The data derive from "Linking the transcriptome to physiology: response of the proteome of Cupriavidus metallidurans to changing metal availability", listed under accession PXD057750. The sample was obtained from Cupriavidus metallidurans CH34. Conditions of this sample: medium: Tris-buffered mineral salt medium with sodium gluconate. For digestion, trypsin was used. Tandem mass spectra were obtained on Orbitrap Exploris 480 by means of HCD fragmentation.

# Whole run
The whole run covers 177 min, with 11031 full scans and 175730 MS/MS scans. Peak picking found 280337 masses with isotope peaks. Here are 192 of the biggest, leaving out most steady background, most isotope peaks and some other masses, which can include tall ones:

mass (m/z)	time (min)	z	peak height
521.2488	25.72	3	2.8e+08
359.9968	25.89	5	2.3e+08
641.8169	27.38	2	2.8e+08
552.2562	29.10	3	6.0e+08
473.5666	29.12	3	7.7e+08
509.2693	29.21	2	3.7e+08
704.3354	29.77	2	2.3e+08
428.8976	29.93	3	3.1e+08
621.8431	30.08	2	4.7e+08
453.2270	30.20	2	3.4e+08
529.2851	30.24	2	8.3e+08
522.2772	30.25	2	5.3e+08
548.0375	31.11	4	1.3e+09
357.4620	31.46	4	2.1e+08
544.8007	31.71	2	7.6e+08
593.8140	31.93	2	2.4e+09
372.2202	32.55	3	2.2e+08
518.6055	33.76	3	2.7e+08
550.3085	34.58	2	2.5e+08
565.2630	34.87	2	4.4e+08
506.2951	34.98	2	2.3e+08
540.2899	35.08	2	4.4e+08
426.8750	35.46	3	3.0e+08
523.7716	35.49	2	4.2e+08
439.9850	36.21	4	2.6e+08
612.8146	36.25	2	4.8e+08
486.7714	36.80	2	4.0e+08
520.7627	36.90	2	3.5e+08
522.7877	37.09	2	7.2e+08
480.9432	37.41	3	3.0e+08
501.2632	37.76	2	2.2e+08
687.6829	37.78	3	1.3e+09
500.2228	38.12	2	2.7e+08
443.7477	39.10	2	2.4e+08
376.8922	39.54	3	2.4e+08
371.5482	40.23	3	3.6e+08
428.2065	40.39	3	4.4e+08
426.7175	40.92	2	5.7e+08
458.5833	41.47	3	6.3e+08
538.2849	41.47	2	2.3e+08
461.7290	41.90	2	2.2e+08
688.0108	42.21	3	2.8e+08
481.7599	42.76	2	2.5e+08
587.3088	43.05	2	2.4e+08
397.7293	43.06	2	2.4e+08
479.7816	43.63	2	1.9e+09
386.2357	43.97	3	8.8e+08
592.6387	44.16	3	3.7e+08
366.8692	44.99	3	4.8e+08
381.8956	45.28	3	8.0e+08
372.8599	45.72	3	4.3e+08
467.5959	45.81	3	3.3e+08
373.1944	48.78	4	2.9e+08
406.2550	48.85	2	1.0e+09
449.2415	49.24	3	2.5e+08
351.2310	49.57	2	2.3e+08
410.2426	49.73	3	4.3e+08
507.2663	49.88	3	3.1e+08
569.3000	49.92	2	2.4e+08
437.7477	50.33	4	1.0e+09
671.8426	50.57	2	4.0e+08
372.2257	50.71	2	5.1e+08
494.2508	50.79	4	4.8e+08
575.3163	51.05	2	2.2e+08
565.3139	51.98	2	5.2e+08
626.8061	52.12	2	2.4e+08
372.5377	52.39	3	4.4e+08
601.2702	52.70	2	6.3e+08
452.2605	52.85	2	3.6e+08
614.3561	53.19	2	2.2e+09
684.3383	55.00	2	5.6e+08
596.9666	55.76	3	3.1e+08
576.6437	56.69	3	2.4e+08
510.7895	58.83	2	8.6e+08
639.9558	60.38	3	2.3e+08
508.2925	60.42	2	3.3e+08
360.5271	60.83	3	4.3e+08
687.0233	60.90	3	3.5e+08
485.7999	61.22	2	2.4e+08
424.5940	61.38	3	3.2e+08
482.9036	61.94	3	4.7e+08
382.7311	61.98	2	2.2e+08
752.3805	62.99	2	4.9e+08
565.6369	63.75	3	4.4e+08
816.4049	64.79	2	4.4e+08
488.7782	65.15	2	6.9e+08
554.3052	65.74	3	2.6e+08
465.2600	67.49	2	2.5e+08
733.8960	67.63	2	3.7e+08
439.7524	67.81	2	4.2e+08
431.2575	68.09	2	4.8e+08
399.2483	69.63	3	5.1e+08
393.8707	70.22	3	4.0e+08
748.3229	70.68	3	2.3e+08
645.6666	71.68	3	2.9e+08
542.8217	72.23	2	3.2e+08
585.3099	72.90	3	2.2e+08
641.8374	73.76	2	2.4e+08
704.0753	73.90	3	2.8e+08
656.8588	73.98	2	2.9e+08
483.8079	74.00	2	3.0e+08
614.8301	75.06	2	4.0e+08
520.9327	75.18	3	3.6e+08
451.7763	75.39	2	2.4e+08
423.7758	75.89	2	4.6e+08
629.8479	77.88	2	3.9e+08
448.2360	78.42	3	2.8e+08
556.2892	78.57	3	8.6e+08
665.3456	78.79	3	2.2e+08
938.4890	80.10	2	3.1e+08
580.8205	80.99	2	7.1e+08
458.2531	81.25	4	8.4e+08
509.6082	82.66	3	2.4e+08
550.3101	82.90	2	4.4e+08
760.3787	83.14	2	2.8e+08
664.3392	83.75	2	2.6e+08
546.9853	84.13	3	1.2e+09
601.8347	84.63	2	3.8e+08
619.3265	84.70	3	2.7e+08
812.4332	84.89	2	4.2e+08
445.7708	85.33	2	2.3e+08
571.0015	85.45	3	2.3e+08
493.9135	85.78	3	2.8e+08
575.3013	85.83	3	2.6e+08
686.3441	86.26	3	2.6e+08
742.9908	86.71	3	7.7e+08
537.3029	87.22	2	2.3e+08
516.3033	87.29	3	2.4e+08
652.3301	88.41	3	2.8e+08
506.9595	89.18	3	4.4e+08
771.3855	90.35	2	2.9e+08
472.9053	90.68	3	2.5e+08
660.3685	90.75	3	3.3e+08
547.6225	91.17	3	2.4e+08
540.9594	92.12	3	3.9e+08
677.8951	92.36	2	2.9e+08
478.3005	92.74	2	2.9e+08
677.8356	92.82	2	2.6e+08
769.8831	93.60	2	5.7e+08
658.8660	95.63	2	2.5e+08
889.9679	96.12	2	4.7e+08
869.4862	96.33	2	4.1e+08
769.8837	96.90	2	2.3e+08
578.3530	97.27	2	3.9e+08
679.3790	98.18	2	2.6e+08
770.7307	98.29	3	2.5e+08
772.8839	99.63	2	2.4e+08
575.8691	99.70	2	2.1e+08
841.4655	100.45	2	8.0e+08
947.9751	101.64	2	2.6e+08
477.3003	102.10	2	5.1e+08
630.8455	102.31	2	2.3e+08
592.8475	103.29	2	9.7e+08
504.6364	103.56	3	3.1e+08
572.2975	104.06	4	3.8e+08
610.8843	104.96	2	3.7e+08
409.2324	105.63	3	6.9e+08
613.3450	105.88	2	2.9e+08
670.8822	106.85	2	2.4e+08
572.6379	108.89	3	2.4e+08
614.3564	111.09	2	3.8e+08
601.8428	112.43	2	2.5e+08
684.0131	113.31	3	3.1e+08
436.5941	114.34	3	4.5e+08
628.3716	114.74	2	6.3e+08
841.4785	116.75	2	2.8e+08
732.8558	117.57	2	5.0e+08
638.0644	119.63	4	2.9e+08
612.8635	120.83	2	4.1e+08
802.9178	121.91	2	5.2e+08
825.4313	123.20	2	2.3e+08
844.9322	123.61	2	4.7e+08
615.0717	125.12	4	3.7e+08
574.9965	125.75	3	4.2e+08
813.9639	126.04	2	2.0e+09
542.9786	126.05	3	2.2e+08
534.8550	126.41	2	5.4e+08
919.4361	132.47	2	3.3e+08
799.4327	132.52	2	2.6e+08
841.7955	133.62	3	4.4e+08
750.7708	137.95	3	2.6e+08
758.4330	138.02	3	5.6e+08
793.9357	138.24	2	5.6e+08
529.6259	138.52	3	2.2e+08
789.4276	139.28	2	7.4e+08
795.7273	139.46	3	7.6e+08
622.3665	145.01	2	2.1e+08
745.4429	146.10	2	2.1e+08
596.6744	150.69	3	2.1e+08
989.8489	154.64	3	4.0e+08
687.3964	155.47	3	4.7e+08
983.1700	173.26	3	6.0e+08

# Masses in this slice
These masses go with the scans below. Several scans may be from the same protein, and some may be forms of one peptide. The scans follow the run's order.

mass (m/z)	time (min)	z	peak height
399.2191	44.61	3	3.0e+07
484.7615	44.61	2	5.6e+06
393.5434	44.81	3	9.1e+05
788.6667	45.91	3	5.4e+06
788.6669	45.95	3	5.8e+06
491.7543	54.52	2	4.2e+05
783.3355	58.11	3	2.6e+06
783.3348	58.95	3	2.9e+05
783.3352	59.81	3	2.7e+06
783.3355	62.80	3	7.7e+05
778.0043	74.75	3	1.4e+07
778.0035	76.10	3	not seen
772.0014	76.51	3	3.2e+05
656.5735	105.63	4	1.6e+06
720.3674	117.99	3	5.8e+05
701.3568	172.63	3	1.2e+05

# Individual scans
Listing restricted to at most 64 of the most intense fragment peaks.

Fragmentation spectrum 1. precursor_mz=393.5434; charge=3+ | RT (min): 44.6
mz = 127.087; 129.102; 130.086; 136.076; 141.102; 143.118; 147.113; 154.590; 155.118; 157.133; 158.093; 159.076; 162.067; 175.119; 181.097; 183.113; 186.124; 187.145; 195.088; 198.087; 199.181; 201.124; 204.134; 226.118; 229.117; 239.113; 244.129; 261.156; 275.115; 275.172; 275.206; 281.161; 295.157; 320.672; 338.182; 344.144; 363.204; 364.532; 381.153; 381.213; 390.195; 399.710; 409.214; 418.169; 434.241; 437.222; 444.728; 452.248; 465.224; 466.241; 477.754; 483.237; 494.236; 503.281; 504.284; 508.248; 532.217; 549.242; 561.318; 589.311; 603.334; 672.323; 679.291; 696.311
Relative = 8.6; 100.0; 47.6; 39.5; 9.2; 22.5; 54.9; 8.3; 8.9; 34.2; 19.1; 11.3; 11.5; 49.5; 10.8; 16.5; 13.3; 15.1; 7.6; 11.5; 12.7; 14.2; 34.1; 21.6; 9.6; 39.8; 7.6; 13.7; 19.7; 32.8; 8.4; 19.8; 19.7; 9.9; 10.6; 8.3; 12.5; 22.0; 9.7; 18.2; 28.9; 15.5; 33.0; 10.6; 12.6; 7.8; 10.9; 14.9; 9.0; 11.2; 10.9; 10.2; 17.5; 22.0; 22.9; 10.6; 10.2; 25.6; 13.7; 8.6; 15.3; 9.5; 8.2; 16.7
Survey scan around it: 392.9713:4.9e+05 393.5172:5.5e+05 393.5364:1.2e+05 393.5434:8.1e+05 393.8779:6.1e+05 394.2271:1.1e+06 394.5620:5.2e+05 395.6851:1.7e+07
Ions assigned: 129.10 is y1-H2O, 130.09 is y1-NH3, 147.11 is y1, 183.11 is a2, 186.12 is y2-H2O, 204.13 is y2, 275.17 is y3, 320.67 is y6^2, 363.20 is b4-H2O, 381.21 is b4, 390.20 is y4, 399.71 is y8^2, 503.28 is y5, 508.25 is b11-NH3^2
Possible identities:
1) N[Ammonia-loss]IGISAHIDAGK 0.70
2) another sequence or form 0.30
From: Elongation factor G 1 (fusA1, Q1LI29) (or a close relative), if the peptide is right

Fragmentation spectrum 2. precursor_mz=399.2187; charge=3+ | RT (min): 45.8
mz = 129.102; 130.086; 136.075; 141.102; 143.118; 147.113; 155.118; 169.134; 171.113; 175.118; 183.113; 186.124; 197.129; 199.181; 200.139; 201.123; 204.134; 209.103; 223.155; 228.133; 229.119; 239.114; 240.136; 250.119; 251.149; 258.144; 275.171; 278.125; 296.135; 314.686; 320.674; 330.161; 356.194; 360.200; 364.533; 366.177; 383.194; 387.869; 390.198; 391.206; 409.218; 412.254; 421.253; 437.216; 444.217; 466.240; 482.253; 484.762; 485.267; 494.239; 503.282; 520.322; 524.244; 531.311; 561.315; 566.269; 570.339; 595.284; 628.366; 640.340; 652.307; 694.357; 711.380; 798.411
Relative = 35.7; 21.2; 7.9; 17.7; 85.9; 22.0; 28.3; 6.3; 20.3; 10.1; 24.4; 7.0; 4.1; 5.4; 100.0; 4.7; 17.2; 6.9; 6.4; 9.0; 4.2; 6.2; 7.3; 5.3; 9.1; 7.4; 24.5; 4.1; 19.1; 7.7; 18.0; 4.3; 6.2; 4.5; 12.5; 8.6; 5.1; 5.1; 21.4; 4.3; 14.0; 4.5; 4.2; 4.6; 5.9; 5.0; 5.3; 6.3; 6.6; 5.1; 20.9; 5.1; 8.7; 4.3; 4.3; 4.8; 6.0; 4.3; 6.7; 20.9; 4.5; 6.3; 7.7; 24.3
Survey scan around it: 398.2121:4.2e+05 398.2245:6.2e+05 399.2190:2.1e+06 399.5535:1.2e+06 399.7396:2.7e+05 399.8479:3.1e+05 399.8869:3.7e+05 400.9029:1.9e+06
Ions assigned: 129.10 is y1-H2O, 130.09 is y1-NH3, 143.12 is internal IG-CO, 147.11 is y1, 171.11 is internal IG, 183.11 is internal IS-H2O, 186.12 is y2-H2O, 200.14 is a2, 201.12 is internal IS, 204.13 is y2, 209.10 is internal AH, 223.16 is internal HI-CO, 228.13 is b2, 229.12 is internal ID, 251.15 is internal HI, 258.14 is y3-NH3, 275.17 is y3, 278.13 is internal SAH-H2O, 296.14 is internal SAH, 320.67 is y6^2, 356.19 is y7^2, 366.18 is internal HID, 390.20 is y4, 409.22 is internal ISAH, 437.22 is internal AHID, 484.76 is y10^2, 485.27 is b5, 503.28 is y5, 640.34 is y6, 694.36 is y7-NH3, 711.38 is y7, 798.41 is y8
Possible identities:
1) NIGISAHIDAGK 0.99
From: Elongation factor G 1 (fusA1, Q1LI29) (or a close relative)

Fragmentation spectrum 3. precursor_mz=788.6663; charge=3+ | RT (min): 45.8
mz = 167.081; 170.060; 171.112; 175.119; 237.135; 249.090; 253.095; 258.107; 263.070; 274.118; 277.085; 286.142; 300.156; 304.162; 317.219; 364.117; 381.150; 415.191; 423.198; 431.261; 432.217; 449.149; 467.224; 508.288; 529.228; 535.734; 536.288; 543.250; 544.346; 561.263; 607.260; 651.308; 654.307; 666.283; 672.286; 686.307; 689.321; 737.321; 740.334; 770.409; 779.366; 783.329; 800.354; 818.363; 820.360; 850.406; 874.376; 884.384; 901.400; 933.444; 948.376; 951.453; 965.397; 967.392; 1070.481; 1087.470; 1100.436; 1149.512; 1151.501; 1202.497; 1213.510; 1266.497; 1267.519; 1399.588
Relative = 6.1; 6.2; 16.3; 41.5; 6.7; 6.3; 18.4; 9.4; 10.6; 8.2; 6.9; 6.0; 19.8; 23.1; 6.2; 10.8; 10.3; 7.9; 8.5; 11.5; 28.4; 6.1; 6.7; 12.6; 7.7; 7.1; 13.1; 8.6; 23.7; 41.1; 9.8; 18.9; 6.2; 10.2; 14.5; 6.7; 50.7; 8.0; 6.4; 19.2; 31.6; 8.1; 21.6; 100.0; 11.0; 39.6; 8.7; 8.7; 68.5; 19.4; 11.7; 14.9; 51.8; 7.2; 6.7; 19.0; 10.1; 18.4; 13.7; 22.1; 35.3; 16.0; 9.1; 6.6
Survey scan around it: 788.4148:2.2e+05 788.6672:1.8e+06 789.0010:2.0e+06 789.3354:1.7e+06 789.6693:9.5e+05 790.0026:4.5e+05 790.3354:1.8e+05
Ions assigned: 171.11 is b2, 175.12 is y1, 237.14 is internal VH, 249.09 is internal TM[Oxidation], 253.10 is internal HD, 258.11 is internal EQ, 263.07 is internal M[Oxidation]D, 277.09 is internal M[Oxidation]E, 286.14 is internal GEV, 300.16 is b3, 304.16 is y2, 364.12 is internal TM[Oxidation]D, 381.15 is internal HDGA, 415.19 is y3-NH3, 423.20 is internal GEVH, 432.22 is y3, 449.15 is internal M[Oxidation]DW, 467.22 is b10-H2O^2, 508.29 is a5, 536.29 is b5, 543.25 is y4-H2O, 561.26 is y4, 607.26 is b12^2, 651.31 is b6, 672.29 is y5-NH3, 689.32 is y5, 779.37 is b8, 800.35 is y6-H2O, 818.36 is y6, 850.41 is b9, 901.40 is y7-CH4SO, 933.44 is b10-H2O, 948.38 is y7-NH3, 951.45 is b10, 965.40 is y7, 1149.51 is b12-CH4SO, 1213.51 is b12, 1266.50 is y9, 1399.59 is b13
Possible identities:
1) LGEVHDGAATM[Oxidation]DWM[Oxidation]EQEQER 0.50
2) IGEVHDGAATM[Oxidation]DWM[Oxidation]EQEQER 0.50
From: Elongation factor G 1 (fusA1, Q1LI29) (or a close relative)

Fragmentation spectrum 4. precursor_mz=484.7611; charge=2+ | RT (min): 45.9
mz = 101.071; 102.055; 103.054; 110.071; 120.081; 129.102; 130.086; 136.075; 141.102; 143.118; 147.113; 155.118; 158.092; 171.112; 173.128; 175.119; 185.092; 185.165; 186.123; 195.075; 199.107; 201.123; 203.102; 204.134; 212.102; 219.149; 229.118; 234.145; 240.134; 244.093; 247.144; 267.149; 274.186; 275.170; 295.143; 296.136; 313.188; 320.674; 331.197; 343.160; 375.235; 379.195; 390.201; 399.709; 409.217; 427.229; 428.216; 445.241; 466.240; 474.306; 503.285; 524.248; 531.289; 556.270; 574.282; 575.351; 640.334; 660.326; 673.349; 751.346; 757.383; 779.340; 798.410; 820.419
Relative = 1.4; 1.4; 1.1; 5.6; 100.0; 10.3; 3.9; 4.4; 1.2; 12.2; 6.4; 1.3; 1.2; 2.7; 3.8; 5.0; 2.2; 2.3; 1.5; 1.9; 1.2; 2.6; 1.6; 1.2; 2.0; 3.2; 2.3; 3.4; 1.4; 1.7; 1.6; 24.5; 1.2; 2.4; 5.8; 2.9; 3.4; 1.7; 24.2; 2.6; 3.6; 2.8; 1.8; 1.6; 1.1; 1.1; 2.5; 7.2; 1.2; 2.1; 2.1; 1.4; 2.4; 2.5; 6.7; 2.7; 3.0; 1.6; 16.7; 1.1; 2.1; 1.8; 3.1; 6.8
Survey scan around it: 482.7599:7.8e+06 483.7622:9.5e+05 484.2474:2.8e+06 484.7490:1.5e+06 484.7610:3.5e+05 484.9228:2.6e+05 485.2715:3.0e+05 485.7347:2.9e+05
Relative to scan 2, the neutral mass is about 227.13 Da lighter. The two peak together, so the shorter may have broken off the longer in the ion source. The peaks in common include that scan's y1, y2, y3, y4, y5, y6, y6^2 and y8.
Ions assigned: 110.07 is imm(H), 129.10 is y1-H2O, 130.09 is y1-NH3, 143.12 is a2, 147.11 is y1, 171.11 is b2, 186.12 is y2-H2O, 204.13 is y2, 240.13 is b3-H2O, 275.17 is y3, 320.67 is y6^2, 390.20 is y4, 399.71 is y8^2, 466.24 is b5, 503.29 is y5, 640.33 is y6, 798.41 is y8
Possible identities:
1) GISAHIDAGK 0.90
From: Elongation factor G 1 (fusA1, Q1LI29) (or a close relative)

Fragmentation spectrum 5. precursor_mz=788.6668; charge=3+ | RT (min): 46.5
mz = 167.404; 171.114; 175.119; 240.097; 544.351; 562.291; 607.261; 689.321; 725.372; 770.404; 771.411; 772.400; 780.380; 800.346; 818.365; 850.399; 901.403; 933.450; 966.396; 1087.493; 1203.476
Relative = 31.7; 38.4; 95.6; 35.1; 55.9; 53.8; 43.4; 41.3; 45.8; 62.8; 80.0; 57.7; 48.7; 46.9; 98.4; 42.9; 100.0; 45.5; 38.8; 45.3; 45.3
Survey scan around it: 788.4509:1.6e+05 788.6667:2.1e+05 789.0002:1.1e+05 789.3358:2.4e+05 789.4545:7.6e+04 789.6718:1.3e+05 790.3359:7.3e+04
Ions assigned: 171.11 is b2, 175.12 is y1, 607.26 is b12^2, 689.32 is y5, 800.35 is y6-H2O, 818.37 is y6, 850.40 is b9, 901.40 is y7-CH4SO, 933.45 is b10-H2O
Possible identities:
1) LGEVHDGAATM[Oxidation]DWM[Oxidation]EQEQER 0.45
2) IGEVHDGAATM[Oxidation]DWM[Oxidation]EQEQER 0.45
From: Elongation factor G 1 (fusA1, Q1LI29) (or a close relative)

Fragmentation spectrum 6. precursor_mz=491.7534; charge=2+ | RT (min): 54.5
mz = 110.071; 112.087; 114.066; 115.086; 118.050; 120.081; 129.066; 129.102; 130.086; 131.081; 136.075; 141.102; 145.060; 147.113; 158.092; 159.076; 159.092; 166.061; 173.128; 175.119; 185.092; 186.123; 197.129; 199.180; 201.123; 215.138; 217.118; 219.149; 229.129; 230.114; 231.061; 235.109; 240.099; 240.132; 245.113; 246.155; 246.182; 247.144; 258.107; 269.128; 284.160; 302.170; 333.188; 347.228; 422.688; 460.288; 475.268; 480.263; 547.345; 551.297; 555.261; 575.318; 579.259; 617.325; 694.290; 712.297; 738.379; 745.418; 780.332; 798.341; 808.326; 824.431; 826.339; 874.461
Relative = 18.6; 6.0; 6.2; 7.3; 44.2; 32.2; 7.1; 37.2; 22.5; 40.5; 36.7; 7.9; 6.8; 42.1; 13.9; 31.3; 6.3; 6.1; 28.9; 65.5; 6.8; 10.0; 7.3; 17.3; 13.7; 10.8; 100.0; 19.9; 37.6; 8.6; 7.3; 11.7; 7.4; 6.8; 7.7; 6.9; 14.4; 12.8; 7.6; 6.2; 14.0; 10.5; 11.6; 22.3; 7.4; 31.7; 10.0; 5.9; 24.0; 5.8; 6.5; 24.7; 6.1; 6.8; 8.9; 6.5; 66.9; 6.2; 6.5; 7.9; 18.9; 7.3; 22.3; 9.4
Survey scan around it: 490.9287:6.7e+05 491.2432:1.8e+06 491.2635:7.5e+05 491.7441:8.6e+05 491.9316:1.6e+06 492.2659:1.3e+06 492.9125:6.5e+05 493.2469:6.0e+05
Ions assigned: 120.08 is imm(F), 129.10 is y1-H2O, 130.09 is y1-NH3, 131.08 is a2, 147.11 is y1, 159.08 is b2, 159.09 is imm(W), 230.11 is b3, 480.26 is y3, 551.30 is y4, 824.43 is y7
Possible identities:
1) SAATTAFWK 0.85
2) another sequence or form 0.15
From: Elongation factor G 1 (fusA1, Q1LI29) (or a close relative)

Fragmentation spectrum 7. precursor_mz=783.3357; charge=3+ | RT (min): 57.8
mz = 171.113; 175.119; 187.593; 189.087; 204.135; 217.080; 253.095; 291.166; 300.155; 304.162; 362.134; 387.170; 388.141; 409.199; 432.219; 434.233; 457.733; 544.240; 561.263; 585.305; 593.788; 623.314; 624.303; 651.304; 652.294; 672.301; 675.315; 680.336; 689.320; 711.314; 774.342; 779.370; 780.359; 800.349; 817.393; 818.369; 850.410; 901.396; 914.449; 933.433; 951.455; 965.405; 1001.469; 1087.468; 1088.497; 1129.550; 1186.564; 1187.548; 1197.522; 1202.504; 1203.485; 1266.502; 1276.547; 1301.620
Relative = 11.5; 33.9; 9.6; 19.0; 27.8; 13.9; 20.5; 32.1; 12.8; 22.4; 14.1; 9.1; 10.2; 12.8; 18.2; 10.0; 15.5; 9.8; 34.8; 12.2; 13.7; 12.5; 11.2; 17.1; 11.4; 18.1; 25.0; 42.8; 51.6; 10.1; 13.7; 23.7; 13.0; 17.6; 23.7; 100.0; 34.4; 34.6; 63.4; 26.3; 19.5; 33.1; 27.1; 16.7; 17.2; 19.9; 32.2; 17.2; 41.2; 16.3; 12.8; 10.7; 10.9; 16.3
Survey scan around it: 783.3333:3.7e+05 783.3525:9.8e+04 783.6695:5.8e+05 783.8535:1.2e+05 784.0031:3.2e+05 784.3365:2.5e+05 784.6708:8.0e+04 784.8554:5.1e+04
Ions assigned: 171.11 is b2, 175.12 is y1, 253.10 is internal HD, 300.16 is b3, 304.16 is y2, 432.22 is y3, 544.24 is y4-NH3, 561.26 is y4, 623.31 is a6, 651.30 is b6, 672.30 is y5-NH3, 689.32 is y5, 779.37 is b8, 800.35 is y6-H2O, 818.37 is y6, 850.41 is b9, 901.40 is y7-CH4SO, 933.43 is b10-H2O, 951.46 is b10, 965.41 is y7, 1197.52 is b12, 1202.50 is y9-CH4SO, 1266.50 is y9
Possible identities:
1) LGEVHDGAATMDWM[Oxidation]EQEQER 0.50
2) IGEVHDGAATMDWM[Oxidation]EQEQER 0.50
From: Elongation factor G 1 (fusA1, Q1LI29) (or a close relative)

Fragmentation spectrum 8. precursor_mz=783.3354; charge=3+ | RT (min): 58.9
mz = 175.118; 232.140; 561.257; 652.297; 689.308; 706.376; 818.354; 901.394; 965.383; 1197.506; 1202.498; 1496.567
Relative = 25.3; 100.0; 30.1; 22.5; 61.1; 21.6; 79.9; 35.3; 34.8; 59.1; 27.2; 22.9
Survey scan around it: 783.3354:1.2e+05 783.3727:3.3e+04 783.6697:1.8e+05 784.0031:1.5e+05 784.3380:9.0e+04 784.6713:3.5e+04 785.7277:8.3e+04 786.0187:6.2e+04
Ions assigned: 175.12 is y1, 561.26 is y4, 689.31 is y5, 818.35 is y6, 901.39 is y7-CH4SO, 965.38 is y7, 1197.51 is b12, 1202.50 is y9-CH4SO
Possible identities:
1) LGEVHDGAATMDWM[Oxidation]EQEQER 0.45
2) IGEVHDGAATMDWM[Oxidation]EQEQER 0.45
From: Elongation factor G 1 (fusA1, Q1LI29) (or a close relative)

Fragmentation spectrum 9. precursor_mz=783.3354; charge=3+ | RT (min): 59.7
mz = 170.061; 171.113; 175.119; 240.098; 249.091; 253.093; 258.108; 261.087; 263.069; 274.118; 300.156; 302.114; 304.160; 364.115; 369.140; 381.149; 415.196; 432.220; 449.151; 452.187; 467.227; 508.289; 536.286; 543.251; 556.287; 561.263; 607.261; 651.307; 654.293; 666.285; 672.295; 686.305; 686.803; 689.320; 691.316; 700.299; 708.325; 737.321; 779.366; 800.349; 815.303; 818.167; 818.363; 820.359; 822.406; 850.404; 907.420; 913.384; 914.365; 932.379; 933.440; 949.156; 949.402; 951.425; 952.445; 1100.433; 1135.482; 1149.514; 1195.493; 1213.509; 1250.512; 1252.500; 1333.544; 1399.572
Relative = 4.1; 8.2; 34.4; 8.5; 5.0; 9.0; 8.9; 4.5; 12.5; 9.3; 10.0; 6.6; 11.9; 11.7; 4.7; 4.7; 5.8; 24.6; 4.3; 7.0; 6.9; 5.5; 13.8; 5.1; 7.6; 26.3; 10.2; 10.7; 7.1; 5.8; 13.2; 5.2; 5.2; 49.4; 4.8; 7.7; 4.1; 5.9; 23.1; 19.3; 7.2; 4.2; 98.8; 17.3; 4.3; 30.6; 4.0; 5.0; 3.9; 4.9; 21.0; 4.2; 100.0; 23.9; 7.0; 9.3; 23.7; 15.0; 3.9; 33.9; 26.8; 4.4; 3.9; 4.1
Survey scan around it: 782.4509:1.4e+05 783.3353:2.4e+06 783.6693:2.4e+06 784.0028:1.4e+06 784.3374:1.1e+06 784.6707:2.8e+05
Ions assigned: 171.11 is b2, 175.12 is y1, 240.10 is internal EQ-H2O, 249.09 is internal TM[Oxidation], 253.09 is internal HD, 258.11 is internal EQ, 263.07 is internal M[Oxidation]D, 274.12 is internal DW-CO, 300.16 is b3, 302.11 is internal DW, 304.16 is y2, 364.12 is internal TM[Oxidation]D, 381.15 is internal HDGA, 415.20 is y3-NH3, 432.22 is y3, 449.15 is internal M[Oxidation]DW, 467.23 is b10-H2O^2, 508.29 is a5, 536.29 is b5, 543.25 is y4-H2O, 561.26 is y4, 607.26 is b12^2, 651.31 is b6, 672.30 is y5-NH3, 689.32 is y5, 700.30 is b13^2, 708.33 is b7, 779.37 is b8, 800.35 is y6-H2O, 818.36 is y6, 822.41 is a9, 850.40 is b9, 932.38 is y7-NH3, 933.44 is b10-H2O, 949.40 is y7, 1135.48 is y8, 1149.51 is b12-CH4SO, 1195.49 is b12-H2O, 1213.51 is b12, 1250.51 is y9, 1333.54 is y10-CH4SO
Possible identities:
1) LGEVHDGAATM[Oxidation]DWMEQEQER 0.50
2) IGEVHDGAATM[Oxidation]DWMEQEQER 0.50
From: Elongation factor G 1 (fusA1, Q1LI29) (or a close relative)

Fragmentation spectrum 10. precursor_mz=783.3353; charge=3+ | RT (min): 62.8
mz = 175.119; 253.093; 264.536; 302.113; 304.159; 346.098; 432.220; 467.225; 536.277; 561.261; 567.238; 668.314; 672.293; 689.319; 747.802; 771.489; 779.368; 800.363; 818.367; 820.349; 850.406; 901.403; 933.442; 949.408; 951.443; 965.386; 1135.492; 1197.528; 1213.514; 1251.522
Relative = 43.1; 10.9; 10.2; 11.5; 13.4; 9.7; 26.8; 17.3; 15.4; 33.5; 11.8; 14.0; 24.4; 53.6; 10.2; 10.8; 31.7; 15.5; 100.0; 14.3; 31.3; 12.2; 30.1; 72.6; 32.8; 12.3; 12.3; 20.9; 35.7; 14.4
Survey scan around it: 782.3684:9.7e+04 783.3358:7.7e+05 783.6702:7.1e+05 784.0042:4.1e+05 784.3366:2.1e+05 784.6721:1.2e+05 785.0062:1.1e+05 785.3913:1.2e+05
Ions assigned: 175.12 is y1, 253.09 is internal HD, 302.11 is internal DW, 304.16 is y2, 432.22 is y3, 467.23 is b10-H2O^2, 536.28 is b5, 561.26 is y4, 672.29 is y5-NH3, 689.32 is y5, 779.37 is b8, 800.36 is y6-H2O, 818.37 is y6, 850.41 is b9, 933.44 is b10-H2O, 949.41 is y7, 951.44 is b10, 1135.49 is y8, 1213.51 is b12
Possible identities:
1) LGEVHDGAATM[Oxidation]DWMEQEQER 0.50
2) IGEVHDGAATM[Oxidation]DWMEQEQER 0.50
From: Elongation factor G 1 (fusA1, Q1LI29) (or a close relative)

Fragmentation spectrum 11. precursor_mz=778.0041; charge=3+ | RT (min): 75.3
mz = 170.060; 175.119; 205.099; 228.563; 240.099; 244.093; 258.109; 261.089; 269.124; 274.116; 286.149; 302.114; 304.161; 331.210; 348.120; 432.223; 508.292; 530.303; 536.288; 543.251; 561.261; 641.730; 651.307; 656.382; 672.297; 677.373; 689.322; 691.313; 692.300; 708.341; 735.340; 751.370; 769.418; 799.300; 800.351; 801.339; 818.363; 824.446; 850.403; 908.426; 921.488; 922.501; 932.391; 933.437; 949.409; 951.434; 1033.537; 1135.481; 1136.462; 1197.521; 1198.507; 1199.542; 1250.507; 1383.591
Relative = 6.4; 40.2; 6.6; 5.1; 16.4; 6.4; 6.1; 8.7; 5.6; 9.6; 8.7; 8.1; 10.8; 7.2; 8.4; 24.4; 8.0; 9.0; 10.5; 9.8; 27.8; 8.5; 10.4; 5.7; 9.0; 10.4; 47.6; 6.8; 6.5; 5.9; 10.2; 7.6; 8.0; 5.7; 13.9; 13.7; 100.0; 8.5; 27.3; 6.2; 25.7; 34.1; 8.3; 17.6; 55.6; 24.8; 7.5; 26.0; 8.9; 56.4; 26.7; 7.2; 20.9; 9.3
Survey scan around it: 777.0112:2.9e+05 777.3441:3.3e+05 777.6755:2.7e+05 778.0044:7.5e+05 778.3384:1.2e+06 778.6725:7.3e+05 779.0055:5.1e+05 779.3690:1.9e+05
Ions assigned: 175.12 is y1, 240.10 is internal EQ-H2O, 244.09 is internal DGA, 258.11 is internal EQ, 261.09 is internal ME, 274.12 is internal DW-CO, 286.15 is y2-H2O, 302.11 is internal DW, 304.16 is y2, 348.12 is internal TMD, 432.22 is y3, 536.29 is b5, 543.25 is y4-H2O, 561.26 is y4, 651.31 is b6, 672.30 is y5-NH3, 689.32 is y5, 692.30 is b13^2, 708.34 is b7, 800.35 is y6-H2O, 801.34 is y6-NH3, 818.36 is y6, 850.40 is b9, 932.39 is y7-NH3, 933.44 is b10-H2O, 949.41 is y7, 1135.48 is y8, 1197.52 is b12, 1250.51 is y9, 1383.59 is b13
Possible identities:
1) LGEVHDGAATMDWMEQEQER 0.50
2) IGEVHDGAATMDWMEQEQER 0.50
From: Elongation factor G 1 (fusA1, Q1LI29) (or a close relative)

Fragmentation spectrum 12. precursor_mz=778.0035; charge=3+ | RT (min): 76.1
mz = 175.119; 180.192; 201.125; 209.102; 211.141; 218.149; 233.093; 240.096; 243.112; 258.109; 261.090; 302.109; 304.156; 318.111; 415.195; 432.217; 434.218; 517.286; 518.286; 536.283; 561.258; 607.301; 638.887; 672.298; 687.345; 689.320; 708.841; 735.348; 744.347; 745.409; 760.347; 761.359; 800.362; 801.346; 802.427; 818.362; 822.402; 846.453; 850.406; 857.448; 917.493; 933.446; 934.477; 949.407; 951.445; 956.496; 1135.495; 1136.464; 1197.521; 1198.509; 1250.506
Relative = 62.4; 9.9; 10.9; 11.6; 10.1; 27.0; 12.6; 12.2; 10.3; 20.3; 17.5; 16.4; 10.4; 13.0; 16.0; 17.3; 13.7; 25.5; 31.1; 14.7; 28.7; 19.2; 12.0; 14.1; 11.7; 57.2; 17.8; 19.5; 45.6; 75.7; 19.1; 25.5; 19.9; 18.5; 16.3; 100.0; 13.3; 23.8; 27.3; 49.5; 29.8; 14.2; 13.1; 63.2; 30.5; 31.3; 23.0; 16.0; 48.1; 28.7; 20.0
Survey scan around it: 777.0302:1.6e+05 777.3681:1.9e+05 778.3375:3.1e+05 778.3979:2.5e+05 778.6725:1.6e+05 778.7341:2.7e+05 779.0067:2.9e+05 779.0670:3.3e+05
Ions assigned: 175.12 is y1, 233.09 is internal TM, 240.10 is internal EQ-H2O, 258.11 is internal EQ, 261.09 is internal ME, 304.16 is y2, 415.20 is y3-NH3, 432.22 is y3, 536.28 is b5, 561.26 is y4, 672.30 is y5-NH3, 689.32 is y5, 761.36 is b8-H2O, 800.36 is y6-H2O, 801.35 is y6-NH3, 818.36 is y6, 850.41 is b9, 933.45 is b10-H2O, 949.41 is y7, 951.45 is b10, 1135.50 is y8, 1197.52 is b12, 1250.51 is y9
Possible identities:
1) LGEVHDGAATMDWMEQEQER 0.50
2) IGEVHDGAATMDWMEQEQER 0.50
From: Elongation factor G 1 (fusA1, Q1LI29) (or a close relative)

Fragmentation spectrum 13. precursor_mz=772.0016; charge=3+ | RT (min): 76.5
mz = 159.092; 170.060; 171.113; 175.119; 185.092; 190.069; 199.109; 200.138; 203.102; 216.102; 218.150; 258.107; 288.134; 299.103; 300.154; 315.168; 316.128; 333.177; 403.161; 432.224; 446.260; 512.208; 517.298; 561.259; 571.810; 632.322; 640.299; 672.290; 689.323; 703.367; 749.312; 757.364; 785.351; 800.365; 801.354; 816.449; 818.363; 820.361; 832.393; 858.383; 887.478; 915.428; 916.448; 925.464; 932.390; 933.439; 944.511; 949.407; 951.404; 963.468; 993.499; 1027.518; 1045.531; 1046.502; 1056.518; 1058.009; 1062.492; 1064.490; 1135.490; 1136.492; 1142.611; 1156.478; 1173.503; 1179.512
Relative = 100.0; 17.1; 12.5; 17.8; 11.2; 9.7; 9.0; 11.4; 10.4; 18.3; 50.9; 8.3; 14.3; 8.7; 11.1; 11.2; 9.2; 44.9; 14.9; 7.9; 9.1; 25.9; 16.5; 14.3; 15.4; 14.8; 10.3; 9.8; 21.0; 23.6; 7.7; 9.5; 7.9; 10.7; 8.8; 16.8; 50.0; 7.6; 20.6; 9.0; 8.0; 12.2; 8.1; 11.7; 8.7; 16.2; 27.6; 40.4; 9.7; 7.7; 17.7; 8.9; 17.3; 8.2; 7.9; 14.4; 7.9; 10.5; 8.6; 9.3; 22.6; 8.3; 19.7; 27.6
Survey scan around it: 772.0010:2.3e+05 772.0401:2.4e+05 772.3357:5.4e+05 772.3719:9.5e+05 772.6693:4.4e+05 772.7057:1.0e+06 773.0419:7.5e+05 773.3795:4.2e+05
Ions assigned: 159.09 is imm(W), 171.11 is b2, 175.12 is y1, 300.15 is b3, 432.22 is y3, 561.26 is y4, 672.29 is y5-NH3, 689.32 is y5, 800.37 is y6-H2O, 818.36 is y6, 832.39 is b9, 915.43 is b10-H2O, 932.39 is y7-NH3, 933.44 is b10, 949.41 is y7, 1064.49 is b11, 1135.49 is y8, 1136.49 is y8+i, 1179.51 is b12
Possible identities:
1) LGEVHD[Dehydrated]GAATMDWMEQEQER 0.40
2) IGEVHD[Dehydrated]GAATMDWMEQEQER 0.40
3) LGEVHDGAAT[Dehydrated]MDWMEQEQER 0.05
4) another sequence or form 0.15
From: Elongation factor G 1 (fusA1, Q1LI29) (or a close relative)

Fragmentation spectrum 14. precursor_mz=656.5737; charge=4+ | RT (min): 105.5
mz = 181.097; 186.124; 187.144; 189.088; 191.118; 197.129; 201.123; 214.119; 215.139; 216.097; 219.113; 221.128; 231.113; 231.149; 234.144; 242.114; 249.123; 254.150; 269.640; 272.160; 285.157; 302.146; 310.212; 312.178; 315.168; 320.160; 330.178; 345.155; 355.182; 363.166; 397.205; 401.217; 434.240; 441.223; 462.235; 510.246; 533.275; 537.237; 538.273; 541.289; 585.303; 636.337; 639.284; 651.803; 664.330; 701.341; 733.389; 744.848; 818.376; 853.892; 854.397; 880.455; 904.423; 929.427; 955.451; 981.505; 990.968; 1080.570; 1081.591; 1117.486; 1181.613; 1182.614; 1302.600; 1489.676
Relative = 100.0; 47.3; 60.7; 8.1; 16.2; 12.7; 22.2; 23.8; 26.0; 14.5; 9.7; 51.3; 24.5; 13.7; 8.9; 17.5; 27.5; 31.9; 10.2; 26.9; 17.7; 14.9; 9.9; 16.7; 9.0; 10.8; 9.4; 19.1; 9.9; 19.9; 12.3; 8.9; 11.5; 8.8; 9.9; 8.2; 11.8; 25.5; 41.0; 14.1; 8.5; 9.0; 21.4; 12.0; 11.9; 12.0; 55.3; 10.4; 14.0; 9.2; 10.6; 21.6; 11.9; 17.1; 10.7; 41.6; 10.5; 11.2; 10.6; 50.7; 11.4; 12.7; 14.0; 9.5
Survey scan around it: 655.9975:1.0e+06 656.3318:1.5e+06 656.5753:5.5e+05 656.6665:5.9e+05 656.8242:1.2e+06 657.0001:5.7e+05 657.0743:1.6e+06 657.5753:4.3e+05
Ions assigned: 254.15 is b3-H2O, 269.64 is y4^2, 272.16 is b3, 312.18 is y2, 320.16 is internal TAF, 441.22 is y3, 538.27 is y4, 651.80 is y11^2, 701.34 is y5, 744.85 is y12^2, 818.38 is y13^2, 853.89 is y14^2, 854.40 is y7-H2O, 904.42 is y15^2, 929.43 is y8, 1117.49 is y10, 1302.60 is y11
Possible identities:
1) GITITSAATTAFWK[Carbamidomethyl]GMGGNYPEHR 0.75
2) another sequence or form 0.25
From: Elongation factor G 1 (fusA1, Q1LI29), if the peptide is right

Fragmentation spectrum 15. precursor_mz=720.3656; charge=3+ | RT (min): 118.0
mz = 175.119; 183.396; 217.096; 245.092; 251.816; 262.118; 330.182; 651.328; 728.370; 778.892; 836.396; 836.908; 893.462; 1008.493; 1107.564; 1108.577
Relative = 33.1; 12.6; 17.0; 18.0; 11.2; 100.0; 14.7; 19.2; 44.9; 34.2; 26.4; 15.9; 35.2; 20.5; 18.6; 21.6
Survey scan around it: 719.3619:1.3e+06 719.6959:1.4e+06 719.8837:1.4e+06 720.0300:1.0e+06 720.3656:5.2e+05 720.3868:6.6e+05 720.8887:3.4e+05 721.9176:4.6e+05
Ions assigned: 175.12 is y1, 245.09 is b2-NH3, 262.12 is b2, 651.33 is y10^2, 728.37 is y12^2, 778.89 is y13^2, 836.40 is y14^2, 893.46 is y7, 1008.49 is y8, 1107.56 is y9
Possible identities:
1) FNIIDTPGH[Carbamidomethyl]VDFTIEVER 0.75
2) another sequence or form 0.25
From: Elongation factor G 1 (fusA1, Q1LI29), if the peptide is right

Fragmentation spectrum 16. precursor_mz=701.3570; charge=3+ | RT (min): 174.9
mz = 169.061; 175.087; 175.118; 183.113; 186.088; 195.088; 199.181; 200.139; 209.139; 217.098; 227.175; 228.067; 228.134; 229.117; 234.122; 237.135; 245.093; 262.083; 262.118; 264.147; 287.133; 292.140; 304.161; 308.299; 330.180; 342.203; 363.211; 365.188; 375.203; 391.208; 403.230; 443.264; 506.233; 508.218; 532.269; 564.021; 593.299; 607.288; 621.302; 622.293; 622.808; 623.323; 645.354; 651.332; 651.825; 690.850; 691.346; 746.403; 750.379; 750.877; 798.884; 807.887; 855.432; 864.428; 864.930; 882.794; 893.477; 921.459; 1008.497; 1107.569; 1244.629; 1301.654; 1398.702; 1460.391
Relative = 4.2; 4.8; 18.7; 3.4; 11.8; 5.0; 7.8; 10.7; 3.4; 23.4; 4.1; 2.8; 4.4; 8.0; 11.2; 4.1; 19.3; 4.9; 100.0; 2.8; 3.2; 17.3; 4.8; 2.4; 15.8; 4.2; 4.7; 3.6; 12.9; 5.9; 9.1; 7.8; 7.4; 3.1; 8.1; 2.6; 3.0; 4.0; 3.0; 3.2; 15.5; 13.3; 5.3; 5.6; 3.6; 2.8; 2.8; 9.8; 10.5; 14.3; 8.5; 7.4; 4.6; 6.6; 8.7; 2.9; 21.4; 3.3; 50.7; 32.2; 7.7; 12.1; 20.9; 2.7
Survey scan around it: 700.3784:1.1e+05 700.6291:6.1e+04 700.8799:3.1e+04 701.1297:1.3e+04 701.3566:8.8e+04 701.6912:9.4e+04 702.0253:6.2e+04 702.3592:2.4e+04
Ions assigned: 175.12 is y1, 195.09 is internal GH, 199.18 is internal II-CO, 200.14 is internal NI-CO, 209.14 is internal HV-CO, 227.18 is internal II, 228.13 is internal NI, 229.12 is internal ID, 234.12 is a2, 237.14 is internal HV, 245.09 is b2-NH3, 262.12 is b2, 287.13 is y2-NH3, 292.14 is internal PGH, 304.16 is y2, 342.20 is internal IID, 365.19 is y6-NH3^2, 375.20 is b3, 391.21 is internal PGHV, 403.23 is y3, 506.23 is internal PGHVD, 532.27 is y4, 622.81 is y10^2, 645.35 is y5, 651.33 is y11^2, 690.85 is y12-H2O^2, 691.35 is y12-NH3^2, 746.40 is y6, 750.38 is y13^2, 750.88 is y13^2+i, 798.88 is y14-H2O^2, 807.89 is y14^2, 855.43 is y15-H2O^2, 864.43 is y15^2, 864.93 is y15^2+i, 893.48 is y7, 1008.50 is y8, 1107.57 is y9, 1244.63 is y10, 1301.65 is y11, 1398.70 is y12
Possible identities:
1) FNIIDTPGHVDFTIEVER 0.99
From: Elongation factor G 1 (fusA1, Q1LI29)

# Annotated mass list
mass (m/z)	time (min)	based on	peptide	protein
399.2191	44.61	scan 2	NIGISAHIDAGK	fusA1 (or a close relative)
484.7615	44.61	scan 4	GISAHIDAGK	fusA1 (or a close relative)
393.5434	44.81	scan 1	N[Ammonia-loss]IGISAHIDAGK (uncertain)	fusA1 (or a close relative), if the peptide is right
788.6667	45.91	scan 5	LGEVHDGAATM[Oxidation]DWM[Oxidation]EQEQER (I or L uncertain)	fusA1 (or a close relative)
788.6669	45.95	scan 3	LGEVHDGAATM[Oxidation]DWM[Oxidation]EQEQER (I or L uncertain)	fusA1 (or a close relative)
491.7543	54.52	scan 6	SAATTAFWK	fusA1 (or a close relative)
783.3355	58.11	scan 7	LGEVHDGAATMDWM[Oxidation]EQEQER (I or L uncertain)	fusA1 (or a close relative)
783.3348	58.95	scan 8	LGEVHDGAATMDWM[Oxidation]EQEQER (I or L uncertain)	fusA1 (or a close relative)
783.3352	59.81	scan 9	LGEVHDGAATM[Oxidation]DWMEQEQER (I or L uncertain)	fusA1 (or a close relative)
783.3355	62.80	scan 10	LGEVHDGAATM[Oxidation]DWMEQEQER (I or L uncertain)	fusA1 (or a close relative)
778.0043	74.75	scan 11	LGEVHDGAATMDWMEQEQER (I or L uncertain)	fusA1 (or a close relative)
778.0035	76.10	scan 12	LGEVHDGAATMDWMEQEQER (I or L uncertain)	fusA1 (or a close relative)
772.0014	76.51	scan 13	LGEVHD[Dehydrated]GAATMDWMEQEQER (site uncertain)	fusA1 (or a close relative)
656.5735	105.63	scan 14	GITITSAATTAFWK[Carbamidomethyl]GMGGNYPEHR (uncertain)	fusA1, if the peptide is right
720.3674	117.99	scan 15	FNIIDTPGH[Carbamidomethyl]VDFTIEVER (uncertain)	fusA1, if the peptide is right
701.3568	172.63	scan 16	FNIIDTPGHVDFTIEVER	fusA1

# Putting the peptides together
- Scans 2, 3, 4, 5, 6, 7, 8, 9, 10, 11, 12, 13 and 16: 5 peptides of Elongation factor G 1 (fusA1, Q1LI29). These scans cover residues 12-23, 40-59, 65-73 and 84-101 of its 703 residues. 4 of the peptides could also come from a close relative. Scans 1, 14 and 15 may belong here too.